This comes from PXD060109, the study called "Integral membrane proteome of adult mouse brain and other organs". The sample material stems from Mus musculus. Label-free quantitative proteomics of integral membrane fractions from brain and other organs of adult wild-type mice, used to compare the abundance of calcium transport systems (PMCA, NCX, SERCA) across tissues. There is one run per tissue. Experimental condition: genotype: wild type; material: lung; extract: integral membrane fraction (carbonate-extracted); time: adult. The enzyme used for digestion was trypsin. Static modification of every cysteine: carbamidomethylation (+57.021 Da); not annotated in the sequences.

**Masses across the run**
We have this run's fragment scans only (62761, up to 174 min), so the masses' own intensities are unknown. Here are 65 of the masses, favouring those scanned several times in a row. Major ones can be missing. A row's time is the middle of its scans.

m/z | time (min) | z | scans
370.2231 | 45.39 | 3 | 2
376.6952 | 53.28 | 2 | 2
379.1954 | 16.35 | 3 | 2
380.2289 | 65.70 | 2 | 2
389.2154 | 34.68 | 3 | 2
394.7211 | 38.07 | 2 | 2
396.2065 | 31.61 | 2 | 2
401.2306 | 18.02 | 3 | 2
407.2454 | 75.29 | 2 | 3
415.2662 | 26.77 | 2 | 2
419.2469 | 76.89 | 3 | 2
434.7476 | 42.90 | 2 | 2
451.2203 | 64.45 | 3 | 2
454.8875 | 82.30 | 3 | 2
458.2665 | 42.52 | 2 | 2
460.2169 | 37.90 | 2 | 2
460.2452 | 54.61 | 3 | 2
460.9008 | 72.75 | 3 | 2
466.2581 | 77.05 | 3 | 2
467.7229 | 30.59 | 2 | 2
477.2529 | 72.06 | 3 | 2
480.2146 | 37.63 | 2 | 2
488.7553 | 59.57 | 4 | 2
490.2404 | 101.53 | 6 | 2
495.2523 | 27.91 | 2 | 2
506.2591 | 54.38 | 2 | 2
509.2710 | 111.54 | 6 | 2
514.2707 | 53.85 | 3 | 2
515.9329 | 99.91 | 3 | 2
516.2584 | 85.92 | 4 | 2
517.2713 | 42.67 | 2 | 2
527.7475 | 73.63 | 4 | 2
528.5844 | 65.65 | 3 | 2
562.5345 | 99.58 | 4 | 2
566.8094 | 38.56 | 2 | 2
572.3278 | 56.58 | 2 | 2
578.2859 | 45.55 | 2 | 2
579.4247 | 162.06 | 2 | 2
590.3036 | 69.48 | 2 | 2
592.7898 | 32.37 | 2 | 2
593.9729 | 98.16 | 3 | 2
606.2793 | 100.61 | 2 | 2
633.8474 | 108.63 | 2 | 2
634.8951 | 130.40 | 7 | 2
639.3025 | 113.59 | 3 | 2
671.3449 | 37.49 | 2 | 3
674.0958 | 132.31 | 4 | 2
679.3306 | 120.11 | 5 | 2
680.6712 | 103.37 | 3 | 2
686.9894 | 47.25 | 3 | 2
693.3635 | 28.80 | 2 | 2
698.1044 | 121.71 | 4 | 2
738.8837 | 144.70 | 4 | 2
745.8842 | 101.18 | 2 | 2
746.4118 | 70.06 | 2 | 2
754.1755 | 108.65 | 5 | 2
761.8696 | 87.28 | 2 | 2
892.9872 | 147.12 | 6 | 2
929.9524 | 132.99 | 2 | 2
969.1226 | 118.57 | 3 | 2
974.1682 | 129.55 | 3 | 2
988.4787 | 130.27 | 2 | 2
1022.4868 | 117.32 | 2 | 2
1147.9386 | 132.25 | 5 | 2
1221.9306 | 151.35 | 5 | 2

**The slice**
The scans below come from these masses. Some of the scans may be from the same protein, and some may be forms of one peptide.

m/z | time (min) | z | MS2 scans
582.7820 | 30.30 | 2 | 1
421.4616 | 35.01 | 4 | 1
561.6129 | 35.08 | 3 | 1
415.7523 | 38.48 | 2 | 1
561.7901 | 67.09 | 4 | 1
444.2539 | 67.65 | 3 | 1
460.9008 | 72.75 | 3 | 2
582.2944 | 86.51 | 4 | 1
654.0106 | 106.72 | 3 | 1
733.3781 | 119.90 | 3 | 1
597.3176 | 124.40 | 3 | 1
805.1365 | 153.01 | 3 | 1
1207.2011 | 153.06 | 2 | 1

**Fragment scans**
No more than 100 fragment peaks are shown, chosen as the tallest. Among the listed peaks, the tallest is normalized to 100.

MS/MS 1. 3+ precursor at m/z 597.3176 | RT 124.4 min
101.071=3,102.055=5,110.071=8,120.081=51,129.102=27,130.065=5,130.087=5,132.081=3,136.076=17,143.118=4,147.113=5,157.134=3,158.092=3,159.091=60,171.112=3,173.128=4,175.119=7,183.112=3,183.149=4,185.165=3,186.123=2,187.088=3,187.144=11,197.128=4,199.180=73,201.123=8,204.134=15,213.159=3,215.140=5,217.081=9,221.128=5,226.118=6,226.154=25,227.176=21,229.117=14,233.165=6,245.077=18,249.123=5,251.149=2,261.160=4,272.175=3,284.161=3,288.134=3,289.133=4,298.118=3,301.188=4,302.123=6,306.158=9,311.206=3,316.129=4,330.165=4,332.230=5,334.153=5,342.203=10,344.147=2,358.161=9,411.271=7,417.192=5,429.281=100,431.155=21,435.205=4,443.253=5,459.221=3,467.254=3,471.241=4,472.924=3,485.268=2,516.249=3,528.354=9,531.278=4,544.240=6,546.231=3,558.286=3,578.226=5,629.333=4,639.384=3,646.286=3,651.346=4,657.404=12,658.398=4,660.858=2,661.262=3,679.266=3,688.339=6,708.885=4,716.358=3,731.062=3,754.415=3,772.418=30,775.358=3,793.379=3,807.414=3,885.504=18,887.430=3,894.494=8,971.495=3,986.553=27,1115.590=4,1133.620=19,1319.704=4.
Top candidate: LLDEWFTLDEVPKGK
Assignment confidence: confident
Competing matches: none
Protein: Extended synaptotagmin-2 (Esyt2, Q3TZZ7)
Assignments: y1 147.11, y2 204.13, y3 332.23, y4 429.28, y5 528.35, y7 772.42, y8 885.50, y8^2+ 443.25, y9 986.55, y10 1133.62, y11 1319.70, b2 227.18, b3 342.20, b4 471.24, y1-H2O 129.10, y1-NH3 130.09, y2-H2O 186.12, y4-H2O 411.27, y6-H2O 639.38, y7-H2O 754.42, y9-NH3^2+ 485.27, y11-H2O^2+ 651.35, y12-NH3^2+ 716.36, b7-H2O 887.43, a2 199.18, internal TL-CO 187.14, internal VP 197.13, internal LD-CO 201.12, internal TL 215.14, internal DE-CO 217.08, internal FT-CO 221.13, internal PK 226.15, internal LD 229.12, internal DE 245.08, internal FT 249.12, internal EW-CO 288.13, internal EW-H2O 298.12, internal WF-CO 306.16, internal EW 316.13, internal TLD 330.17, internal WF 334.15, internal DEV 344.15, internal LDE 358.16, internal WFT-H2O 417.19, internal DEW 431.16, internal WFT 435.21, internal LDEW 544.24, internal DEWF 578.23, E immonium 102.06, F immonium 120.08, W immonium 159.09

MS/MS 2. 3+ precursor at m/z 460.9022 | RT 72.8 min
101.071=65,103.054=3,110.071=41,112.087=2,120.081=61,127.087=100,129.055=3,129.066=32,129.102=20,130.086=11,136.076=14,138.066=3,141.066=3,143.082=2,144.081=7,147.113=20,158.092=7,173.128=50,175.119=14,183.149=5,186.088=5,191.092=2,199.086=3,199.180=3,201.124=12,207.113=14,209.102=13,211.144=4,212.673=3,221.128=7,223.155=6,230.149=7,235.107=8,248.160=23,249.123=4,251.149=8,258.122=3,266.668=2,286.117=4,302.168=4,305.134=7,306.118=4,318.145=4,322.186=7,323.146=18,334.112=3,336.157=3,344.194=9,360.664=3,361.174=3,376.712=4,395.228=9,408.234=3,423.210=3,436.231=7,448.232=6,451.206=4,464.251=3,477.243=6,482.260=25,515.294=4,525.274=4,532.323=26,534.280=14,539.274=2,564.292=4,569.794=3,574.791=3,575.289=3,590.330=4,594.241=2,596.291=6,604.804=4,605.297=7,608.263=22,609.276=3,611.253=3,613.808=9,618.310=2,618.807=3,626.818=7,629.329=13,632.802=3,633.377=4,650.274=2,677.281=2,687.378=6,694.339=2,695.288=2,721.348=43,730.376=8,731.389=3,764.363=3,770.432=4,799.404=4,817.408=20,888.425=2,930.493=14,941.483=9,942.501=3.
Top candidate: GANAHLSTFSFTK
Assignment confidence: confident
Competing matches: none
Protein: Extended synaptotagmin-2 (Esyt2, Q3TZZ7)
Assignments: y1 147.11, y2 248.16, y3 395.23, y4 482.26, y5 629.33, y6 730.38, y7 817.41, y8 930.49, y9^2+ 534.28, y10^2+ 569.79, y11^2+ 626.82, b2 129.07, b5 451.21, b6 564.29, y1-H2O 129.10, y1-NH3 130.09, y2-H2O 230.15, y4-H2O 464.25, y7-H2O 799.40, y9-H2O^2+ 525.27, y11-NH3^2+ 618.31, a2 101.07, a5 423.21, internal LST 302.17, internal STF-H2O 318.15, internal AHL 322.19, internal NAH 323.15, internal STF 336.16, internal NAHL 436.23, H immonium 110.07, F immonium 120.08, y11-NH3^2+ 13C 618.81

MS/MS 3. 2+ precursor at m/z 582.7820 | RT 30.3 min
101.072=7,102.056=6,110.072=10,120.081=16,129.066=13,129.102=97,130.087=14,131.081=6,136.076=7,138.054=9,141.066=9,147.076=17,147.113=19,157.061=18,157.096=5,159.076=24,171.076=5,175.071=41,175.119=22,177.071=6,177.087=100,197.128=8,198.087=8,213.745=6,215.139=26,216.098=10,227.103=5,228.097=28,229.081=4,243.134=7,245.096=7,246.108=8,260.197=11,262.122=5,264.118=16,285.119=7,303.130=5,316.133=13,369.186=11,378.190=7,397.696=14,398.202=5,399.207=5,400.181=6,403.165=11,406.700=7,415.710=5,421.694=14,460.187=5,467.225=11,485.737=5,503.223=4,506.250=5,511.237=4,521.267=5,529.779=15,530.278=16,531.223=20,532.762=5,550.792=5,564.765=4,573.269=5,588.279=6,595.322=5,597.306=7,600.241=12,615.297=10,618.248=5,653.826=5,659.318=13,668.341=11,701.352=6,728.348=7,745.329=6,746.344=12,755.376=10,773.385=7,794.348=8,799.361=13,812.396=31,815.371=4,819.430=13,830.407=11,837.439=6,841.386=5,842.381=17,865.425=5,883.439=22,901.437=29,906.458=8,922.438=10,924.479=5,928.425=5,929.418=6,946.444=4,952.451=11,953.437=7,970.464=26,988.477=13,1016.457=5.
Top candidate: ELKPM(+15.99)ASGASSA
Assignment confidence: confident
Competing matches: none
Protein: Choline transporter-like protein (Slc44a1, A2AMH5)
Assignments: y2 177.09, y3 264.12, y9 794.35, y10 922.44, b2 243.13, b7 773.39, b8 830.41, b8^2+ 415.71, b9 901.44, b10 988.48, y2-H2O 159.08, y3-H2O 246.11, b5-H2O 597.31, b6-H2O 668.34, b7-H2O 755.38, b7-H2O^2+ 378.19, b8-H2O 812.40, b8-H2O^2+ 406.70, b9-H2O 883.44, b10-CH4SO 924.48, b10-H2O 970.46, b10-H2O^2+ 485.74, a1 102.06, a2 215.14, internal ASG-H2O 198.09, internal ASG 216.10, internal SGAS 303.13, internal PM(+15.99)A 316.13, internal PM(+15.99)AS 403.17, internal PM(+15.99)ASG 460.19, internal PM(+15.99)ASGA 531.22

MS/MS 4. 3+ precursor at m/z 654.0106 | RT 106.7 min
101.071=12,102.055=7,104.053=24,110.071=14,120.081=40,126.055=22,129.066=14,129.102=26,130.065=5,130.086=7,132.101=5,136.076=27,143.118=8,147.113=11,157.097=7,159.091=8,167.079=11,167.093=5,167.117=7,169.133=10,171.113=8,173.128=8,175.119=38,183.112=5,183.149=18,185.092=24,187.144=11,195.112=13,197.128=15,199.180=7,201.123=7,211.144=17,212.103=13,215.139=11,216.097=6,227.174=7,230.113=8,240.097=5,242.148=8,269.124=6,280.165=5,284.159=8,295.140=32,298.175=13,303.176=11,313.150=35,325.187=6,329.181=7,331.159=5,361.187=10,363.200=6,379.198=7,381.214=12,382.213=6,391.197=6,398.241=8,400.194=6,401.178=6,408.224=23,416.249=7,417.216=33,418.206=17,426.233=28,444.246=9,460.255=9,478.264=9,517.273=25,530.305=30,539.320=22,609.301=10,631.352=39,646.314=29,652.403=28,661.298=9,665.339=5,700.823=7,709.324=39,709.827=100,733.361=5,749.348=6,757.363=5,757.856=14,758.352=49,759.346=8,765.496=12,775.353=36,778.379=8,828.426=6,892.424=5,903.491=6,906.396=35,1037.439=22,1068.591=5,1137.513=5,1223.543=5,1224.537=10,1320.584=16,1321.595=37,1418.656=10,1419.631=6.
Top candidate: IPLSQLLTSDNM(+15.99)TINQR
Assignment confidence: confident
Competing matches: none
Protein: Extended synaptotagmin-2 (Esyt2, Q3TZZ7)
Assignments: y1 175.12, y2 303.18, y3 417.22, y4 530.31, y5 631.35, y6 778.38, y7 892.42, b2 211.14, b5 539.32, b6 652.40, b7 765.50, b10 1068.59, y3-NH3 400.19, a2 183.15, Q immonium 101.07, M immonium 104.05
Probably co-isolated: GATTLPPPSVMMEEVNER, charge 3, m/z 653.32; its peaks: b2 129.07, b3 230.11, b4 331.16, y3 418.21, b5 444.25, y4 517.27, y5 646.31, y6 775.35, y7 906.40, y8 1037.44, y10 1223.54, y11 1320.58

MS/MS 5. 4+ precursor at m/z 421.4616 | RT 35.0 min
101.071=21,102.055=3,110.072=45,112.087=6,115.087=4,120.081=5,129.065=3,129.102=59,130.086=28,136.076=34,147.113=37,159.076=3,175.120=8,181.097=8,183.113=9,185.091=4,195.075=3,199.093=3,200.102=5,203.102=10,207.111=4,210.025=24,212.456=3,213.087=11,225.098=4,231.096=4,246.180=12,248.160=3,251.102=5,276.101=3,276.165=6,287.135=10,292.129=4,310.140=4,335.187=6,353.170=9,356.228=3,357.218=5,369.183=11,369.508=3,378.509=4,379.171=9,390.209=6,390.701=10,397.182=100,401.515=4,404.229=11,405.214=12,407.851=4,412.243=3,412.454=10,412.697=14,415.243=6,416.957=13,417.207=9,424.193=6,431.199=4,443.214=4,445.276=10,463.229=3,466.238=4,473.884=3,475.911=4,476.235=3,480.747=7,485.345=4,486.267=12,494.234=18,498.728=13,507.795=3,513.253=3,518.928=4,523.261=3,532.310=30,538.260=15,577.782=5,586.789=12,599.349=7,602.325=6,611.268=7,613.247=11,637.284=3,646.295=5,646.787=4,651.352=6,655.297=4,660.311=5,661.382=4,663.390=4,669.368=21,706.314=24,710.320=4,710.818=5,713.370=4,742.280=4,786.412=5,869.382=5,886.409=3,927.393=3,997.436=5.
Top candidate: QERPPDYQHSAQVK
Assignment confidence: confident
Competing matches: none
Protein: Extended synaptotagmin-2 (Esyt2, Q3TZZ7)
Assignments: y1 147.11, y2 246.18, y4 445.28, y5 532.31, y6 669.37, y6^2+ 335.19, y8^2+ 480.75, y9^2+ 538.26, y10^2+ 586.79, y12^2+ 713.37, y12^3+ 475.91, y13^3+ 518.93, b7 886.41, b11^2+ 655.30, y1-H2O 129.10, y1-NH3 130.09, y3-H2O 356.23, y6-H2O 651.35, y7-H2O^2+ 390.21, y7-NH3^2+ 390.70, y10-H2O^2+ 577.78, b3-NH3 397.18, b3-NH3^2+ 199.09, b4-NH3 494.23, b6-NH3 706.31, b6-H2O^2+ 353.17, b7-NH3 869.38, b8-NH3 997.44, b8-H2O^2+ 498.73, b10-NH3^2+ 611.27, b11-H2O^2+ 646.30, b11-NH3^2+ 646.79, b12-H2O^2+ 710.32, b12-NH3^2+ 710.82, a1 101.07, prec-H2O^4+ 416.96, prec-NH3^4+ 417.21, internal SA 159.08, internal PD-CO 185.09, internal AQ 200.10, internal PD 213.09, internal HS 225.10, internal SAQ 287.14, internal YQ 292.13, internal PPD 310.14, internal QHSA 424.19, internal RPPD 466.24, E immonium 102.06, H immonium 110.07, R-NH3 immonium 112.09, Y immonium 136.08

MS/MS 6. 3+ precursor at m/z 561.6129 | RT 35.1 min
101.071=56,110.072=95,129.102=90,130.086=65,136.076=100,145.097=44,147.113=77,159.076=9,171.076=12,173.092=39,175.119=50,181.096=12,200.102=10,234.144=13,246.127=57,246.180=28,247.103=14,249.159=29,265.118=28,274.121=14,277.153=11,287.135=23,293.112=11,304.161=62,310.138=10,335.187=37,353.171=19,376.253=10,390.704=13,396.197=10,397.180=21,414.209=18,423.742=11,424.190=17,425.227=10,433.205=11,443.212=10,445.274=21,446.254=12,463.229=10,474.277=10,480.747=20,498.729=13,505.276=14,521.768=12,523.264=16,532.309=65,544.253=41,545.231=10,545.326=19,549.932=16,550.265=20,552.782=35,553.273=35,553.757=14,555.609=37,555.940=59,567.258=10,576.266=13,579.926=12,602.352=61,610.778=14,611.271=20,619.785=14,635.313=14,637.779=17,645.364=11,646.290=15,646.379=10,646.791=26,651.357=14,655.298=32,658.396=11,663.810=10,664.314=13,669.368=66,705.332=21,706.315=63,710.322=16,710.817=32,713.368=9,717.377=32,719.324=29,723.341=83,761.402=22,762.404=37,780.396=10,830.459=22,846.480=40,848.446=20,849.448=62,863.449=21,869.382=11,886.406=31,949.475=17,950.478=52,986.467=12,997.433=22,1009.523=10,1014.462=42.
The same neutral mass as scan 5, at another charge and at about the same time. Shared peaks include that scan's y1, y2, y4, y5, y6, y6^2+, y8^2+ and y12^2+.
Top candidate: QERPPDYQHSAQVK
Assignment confidence: confident
Competing matches: none
Protein: Extended synaptotagmin-2 (Esyt2, Q3TZZ7)
Assignments: y1 147.11, y2 246.18, y4 445.27, y5 532.31, y6 669.37, y6^2+ 335.19, y8^2+ 480.75, y11^2+ 635.31, y12^2+ 713.37, b3 414.21, b6 723.34, b7 886.41, b8 1014.46, b9^2+ 576.27, b10^2+ 619.79, b11^2+ 655.30, b12^2+ 719.32, y1-H2O 129.10, y1-NH3 130.09, y6-H2O 651.36, y7-NH3 780.40, y7-NH3^2+ 390.70, b3-H2O 396.20, b3-NH3 397.18, b6-H2O 705.33, b6-NH3 706.32, b6-H2O^2+ 353.17, b7-NH3 869.38, b8-NH3 997.43, b8-H2O^2+ 498.73, b9-H2O^2+ 567.26, b10-H2O^2+ 610.78, b10-NH3^2+ 611.27, b11-H2O^2+ 646.29, b11-NH3^2+ 646.79, b12-H2O^2+ 710.32, b12-NH3^2+ 710.82, a1 101.07, a8 986.47, prec-H2O^3+ 555.61, prec-NH3^3+ 555.94, internal SA 159.08, internal AQ 200.10, internal SAQ 287.14, internal PPD 310.14, internal QHSA 424.19, H immonium 110.07, Y immonium 136.08

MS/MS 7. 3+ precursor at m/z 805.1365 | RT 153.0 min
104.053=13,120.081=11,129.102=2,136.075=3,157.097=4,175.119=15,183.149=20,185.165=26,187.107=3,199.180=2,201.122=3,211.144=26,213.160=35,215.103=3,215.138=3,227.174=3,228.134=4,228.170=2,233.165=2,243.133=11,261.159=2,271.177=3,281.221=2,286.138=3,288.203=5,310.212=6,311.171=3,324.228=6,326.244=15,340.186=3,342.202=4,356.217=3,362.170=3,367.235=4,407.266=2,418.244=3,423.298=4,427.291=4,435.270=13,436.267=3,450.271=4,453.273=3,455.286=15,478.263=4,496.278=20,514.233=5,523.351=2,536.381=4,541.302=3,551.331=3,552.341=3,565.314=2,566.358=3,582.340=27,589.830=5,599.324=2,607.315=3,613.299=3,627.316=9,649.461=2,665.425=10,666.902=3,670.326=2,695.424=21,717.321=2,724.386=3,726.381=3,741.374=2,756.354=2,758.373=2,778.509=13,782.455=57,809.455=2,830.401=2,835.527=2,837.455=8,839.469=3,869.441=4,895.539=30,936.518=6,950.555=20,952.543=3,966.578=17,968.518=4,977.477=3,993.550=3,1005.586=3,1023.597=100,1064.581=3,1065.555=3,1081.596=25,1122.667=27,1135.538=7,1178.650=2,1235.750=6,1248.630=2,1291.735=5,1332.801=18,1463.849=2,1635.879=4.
Top candidate: VILEPLIGDMPLVGALSIFFLR
Assignment confidence: confident
Competing matches: none
Protein: Extended synaptotagmin-2 (Esyt2, Q3TZZ7)
Assignments: y1 175.12, y2 288.20, y3 435.27, y4 582.34, y5 695.42, y6 782.46, y7 895.54, y8 966.58, y9 1023.60, y10 1122.67, y11 1235.75, y12 1332.80, y12^2+ 666.90, y13 1463.85, y15 1635.88, b2 213.16, b3 326.24, b4 455.29, b5 552.34, b6 665.43, b7 778.51, b8 835.53, b9 950.56, b10 1081.60, b11 1178.65, b12 1291.74, y2-NH3 271.18, y3-NH3 418.24, y4-NH3 565.31, y9-H2O 1005.59, a2 185.17, a4 427.29, internal VG-CO 129.10, internal VG 157.10, internal PL-CO 183.15, internal IL-CO 199.18, internal LS 201.12, internal PL 211.14, internal LE-CO 215.14, internal IL 227.17, internal VGA 228.13, internal IF-CO 233.17, internal LE 243.13, internal IF 261.16, internal IGD 286.14, internal PLV 310.21, internal PLI 324.23, internal LEP 340.19, internal ILE 356.22, internal PLVG 367.24, internal ILEP 453.27, internal PLIGD 496.28, internal PLIGDM 627.32, M immonium 104.05, F immonium 120.08

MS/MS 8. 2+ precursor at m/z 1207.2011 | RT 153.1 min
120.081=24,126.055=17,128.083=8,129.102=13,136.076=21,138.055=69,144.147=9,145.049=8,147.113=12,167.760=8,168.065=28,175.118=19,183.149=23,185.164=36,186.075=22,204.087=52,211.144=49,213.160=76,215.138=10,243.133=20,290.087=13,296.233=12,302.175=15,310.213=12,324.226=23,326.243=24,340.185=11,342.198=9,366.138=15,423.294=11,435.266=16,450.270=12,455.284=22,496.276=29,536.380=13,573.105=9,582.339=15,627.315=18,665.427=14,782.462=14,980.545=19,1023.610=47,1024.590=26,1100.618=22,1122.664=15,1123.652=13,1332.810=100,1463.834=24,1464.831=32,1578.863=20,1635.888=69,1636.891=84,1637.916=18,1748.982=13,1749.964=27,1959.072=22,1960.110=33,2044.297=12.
The same neutral mass as scan 7, in a different charge state and at about the same time. The peaks in common include that scan's y3, y4, y6, y9, y10, y12, y13 and y15.
Top candidate: VILEPLIGDMPLVGALSIFFLR
Assignment confidence: confident
Competing matches: none
Protein: Extended synaptotagmin-2 (Esyt2, Q3TZZ7)
Assignments: y1 175.12, y3 435.27, y4 582.34, y6 782.46, y9 1023.61, y10 1122.66, y12 1332.81, y13 1463.83, y14 1578.86, y15 1635.89, y16 1748.98, b2 213.16, b3 326.24, b4 455.28, b6 665.43, a2 185.16, internal PLV 310.21, internal PLI 324.23, internal LEP 340.19, internal PLIGD 496.28, internal PLIGDM 627.32, F immonium 120.08, y13 13C 1464.83, y15 13C 1636.89

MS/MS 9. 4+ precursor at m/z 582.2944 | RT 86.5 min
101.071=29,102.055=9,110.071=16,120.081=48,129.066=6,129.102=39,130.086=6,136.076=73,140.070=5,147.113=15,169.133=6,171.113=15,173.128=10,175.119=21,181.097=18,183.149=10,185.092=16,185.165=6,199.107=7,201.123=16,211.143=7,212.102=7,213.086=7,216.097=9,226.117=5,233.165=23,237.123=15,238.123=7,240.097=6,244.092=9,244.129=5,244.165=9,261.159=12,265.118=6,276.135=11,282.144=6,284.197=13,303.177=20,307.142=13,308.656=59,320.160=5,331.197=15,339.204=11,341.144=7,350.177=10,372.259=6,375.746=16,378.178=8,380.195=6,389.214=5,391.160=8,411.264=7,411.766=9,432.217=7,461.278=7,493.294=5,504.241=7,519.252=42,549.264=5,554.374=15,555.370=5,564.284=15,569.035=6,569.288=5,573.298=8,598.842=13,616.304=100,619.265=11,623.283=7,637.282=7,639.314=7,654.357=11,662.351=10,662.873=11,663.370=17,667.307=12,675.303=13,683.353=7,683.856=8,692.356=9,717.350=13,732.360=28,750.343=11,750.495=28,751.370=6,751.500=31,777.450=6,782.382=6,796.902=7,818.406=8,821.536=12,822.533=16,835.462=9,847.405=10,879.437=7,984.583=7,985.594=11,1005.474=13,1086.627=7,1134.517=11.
Top candidate: ETDKYIKEFGSLPTTPSEQR
Assignment confidence: fairly confident
Competing matches: none
Protein: Syntaxin-7 (Stx7, O70439)
Assignments: y1 175.12, y2 303.18, y3 432.22, y4 519.25, y5 616.30, y5^2+ 308.66, y6 717.35, y7 818.41, b5 637.28, y6-H2O^2+ 350.18, b2-H2O 213.09, b5-H2O 619.27, b6-H2O 732.36, b14-NH3^2+ 796.90, a1 102.06, Q immonium 101.07, F immonium 120.08, Y immonium 136.08

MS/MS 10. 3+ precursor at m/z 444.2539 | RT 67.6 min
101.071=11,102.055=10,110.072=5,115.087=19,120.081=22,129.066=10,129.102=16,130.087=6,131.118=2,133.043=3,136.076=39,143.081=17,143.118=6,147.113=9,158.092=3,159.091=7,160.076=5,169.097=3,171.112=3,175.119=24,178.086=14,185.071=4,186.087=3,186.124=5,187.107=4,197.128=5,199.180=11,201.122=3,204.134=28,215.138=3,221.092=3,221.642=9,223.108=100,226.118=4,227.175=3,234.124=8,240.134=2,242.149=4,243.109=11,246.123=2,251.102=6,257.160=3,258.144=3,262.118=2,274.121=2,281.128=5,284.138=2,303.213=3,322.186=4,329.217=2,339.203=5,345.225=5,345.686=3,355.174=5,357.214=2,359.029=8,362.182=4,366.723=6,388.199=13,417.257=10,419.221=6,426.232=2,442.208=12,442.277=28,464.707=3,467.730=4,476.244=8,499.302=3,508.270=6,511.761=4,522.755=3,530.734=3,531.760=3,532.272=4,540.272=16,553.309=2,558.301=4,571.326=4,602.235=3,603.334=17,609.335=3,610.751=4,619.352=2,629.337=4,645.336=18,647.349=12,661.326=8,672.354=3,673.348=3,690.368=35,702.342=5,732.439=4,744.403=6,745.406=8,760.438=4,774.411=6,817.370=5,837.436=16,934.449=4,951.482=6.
Top candidate: LFRETIEPAVR
Assignment confidence: confident
Competing matches: none
Protein: Extended synaptotagmin-2 (Esyt2, Q3TZZ7)
Assignments: y1 175.12, y3 345.23, y4 442.28, y4^2+ 221.64, y5 571.33, y10^2+ 609.34, b3 417.26, b5 647.35, b6 760.44, y1-NH3 158.09, y2-NH3 257.16, y5-H2O 553.31, b5-H2O 629.34, a5 619.35, a6 732.44, E immonium 102.06, F immonium 120.08
Probably co-isolated: SYGANFSWNKR, charge 3, m/z 443.88; its peaks: b2 251.10, y2 303.21, y4 603.33, y5 690.37, y6 837.44, y7 951.48

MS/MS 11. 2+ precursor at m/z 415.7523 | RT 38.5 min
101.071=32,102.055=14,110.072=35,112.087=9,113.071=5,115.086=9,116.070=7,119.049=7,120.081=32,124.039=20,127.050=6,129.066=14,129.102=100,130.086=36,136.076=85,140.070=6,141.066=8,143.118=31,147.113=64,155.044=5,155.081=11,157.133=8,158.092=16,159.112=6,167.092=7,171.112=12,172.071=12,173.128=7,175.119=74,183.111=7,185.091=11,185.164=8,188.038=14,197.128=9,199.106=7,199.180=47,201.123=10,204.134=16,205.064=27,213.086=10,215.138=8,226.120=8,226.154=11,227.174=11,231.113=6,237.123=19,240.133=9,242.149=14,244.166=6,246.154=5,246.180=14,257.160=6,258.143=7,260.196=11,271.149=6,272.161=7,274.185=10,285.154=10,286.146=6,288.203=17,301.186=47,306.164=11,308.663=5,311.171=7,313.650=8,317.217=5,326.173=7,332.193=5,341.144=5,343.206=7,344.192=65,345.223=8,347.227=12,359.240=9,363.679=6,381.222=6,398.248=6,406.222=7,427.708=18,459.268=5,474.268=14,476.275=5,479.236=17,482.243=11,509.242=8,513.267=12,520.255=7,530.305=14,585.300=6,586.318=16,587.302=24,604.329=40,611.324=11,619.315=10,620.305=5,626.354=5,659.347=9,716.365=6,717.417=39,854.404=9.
Top candidate: no confident match

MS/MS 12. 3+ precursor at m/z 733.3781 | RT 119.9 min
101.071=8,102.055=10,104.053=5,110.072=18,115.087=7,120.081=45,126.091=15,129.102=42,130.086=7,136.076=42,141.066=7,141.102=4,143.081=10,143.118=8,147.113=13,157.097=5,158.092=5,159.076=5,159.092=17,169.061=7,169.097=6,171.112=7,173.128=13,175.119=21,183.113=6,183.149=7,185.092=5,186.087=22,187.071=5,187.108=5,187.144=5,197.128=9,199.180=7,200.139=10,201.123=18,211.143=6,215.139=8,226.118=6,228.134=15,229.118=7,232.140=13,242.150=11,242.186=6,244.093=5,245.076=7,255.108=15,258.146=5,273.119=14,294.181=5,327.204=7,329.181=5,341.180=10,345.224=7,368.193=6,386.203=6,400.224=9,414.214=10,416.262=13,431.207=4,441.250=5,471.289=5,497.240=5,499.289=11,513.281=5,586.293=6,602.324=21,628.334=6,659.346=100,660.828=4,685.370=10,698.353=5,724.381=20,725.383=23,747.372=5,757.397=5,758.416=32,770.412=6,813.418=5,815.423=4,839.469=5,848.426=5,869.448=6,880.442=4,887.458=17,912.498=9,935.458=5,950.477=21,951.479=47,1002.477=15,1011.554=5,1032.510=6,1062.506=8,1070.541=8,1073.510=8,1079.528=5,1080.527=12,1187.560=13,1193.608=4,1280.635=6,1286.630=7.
Top candidate: no reliable match

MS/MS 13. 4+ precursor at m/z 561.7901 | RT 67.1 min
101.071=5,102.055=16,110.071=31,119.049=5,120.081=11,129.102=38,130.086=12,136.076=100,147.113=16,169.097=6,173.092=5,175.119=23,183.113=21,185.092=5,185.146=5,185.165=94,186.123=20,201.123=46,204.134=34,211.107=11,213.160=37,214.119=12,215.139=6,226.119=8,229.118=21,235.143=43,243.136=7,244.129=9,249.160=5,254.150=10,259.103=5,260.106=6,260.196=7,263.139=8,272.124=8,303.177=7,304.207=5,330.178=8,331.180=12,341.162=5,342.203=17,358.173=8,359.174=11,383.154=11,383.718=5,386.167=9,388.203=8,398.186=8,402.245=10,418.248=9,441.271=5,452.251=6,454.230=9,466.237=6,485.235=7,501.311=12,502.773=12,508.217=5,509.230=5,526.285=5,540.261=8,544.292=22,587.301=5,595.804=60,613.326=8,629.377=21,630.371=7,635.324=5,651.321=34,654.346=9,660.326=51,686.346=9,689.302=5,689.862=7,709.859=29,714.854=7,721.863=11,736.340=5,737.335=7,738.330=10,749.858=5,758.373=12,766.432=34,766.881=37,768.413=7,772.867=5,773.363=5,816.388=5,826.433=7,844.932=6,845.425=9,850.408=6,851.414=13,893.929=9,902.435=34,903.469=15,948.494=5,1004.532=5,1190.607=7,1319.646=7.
Top candidate: no confident match

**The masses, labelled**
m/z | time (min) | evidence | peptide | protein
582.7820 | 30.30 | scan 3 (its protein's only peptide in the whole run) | ELKPM(+15.99)ASGASSA | Slc44a1 (rests on one peptide)
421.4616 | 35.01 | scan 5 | QERPPDYQHSAQVK | Esyt2
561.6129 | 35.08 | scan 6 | QERPPDYQHSAQVK | Esyt2
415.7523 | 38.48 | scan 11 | no label | -
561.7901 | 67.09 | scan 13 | no label | -
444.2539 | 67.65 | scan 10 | LFRETIEPAVR | Esyt2
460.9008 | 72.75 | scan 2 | GANAHLSTFSFTK | Esyt2
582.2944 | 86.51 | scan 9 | ETDKYIKEFGSLPTTPSEQR | Stx7
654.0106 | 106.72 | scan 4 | IPLSQLLTSDNM(+15.99)TINQR | Esyt2
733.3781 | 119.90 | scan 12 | no label | -
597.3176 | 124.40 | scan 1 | LLDEWFTLDEVPKGK | Esyt2
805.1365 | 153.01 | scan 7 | VILEPLIGDMPLVGALSIFFLR | Esyt2
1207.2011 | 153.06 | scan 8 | VILEPLIGDMPLVGALSIFFLR | Esyt2

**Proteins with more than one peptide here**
- Scans 1, 2, 4, 5, 6, 7, 8 and 10: 6 peptides of Extended synaptotagmin-2 (Esyt2, Q3TZZ7). These scans cover residues 140-163, 226-247, 408-422, 542-558 and 584-597 of its 845 residues.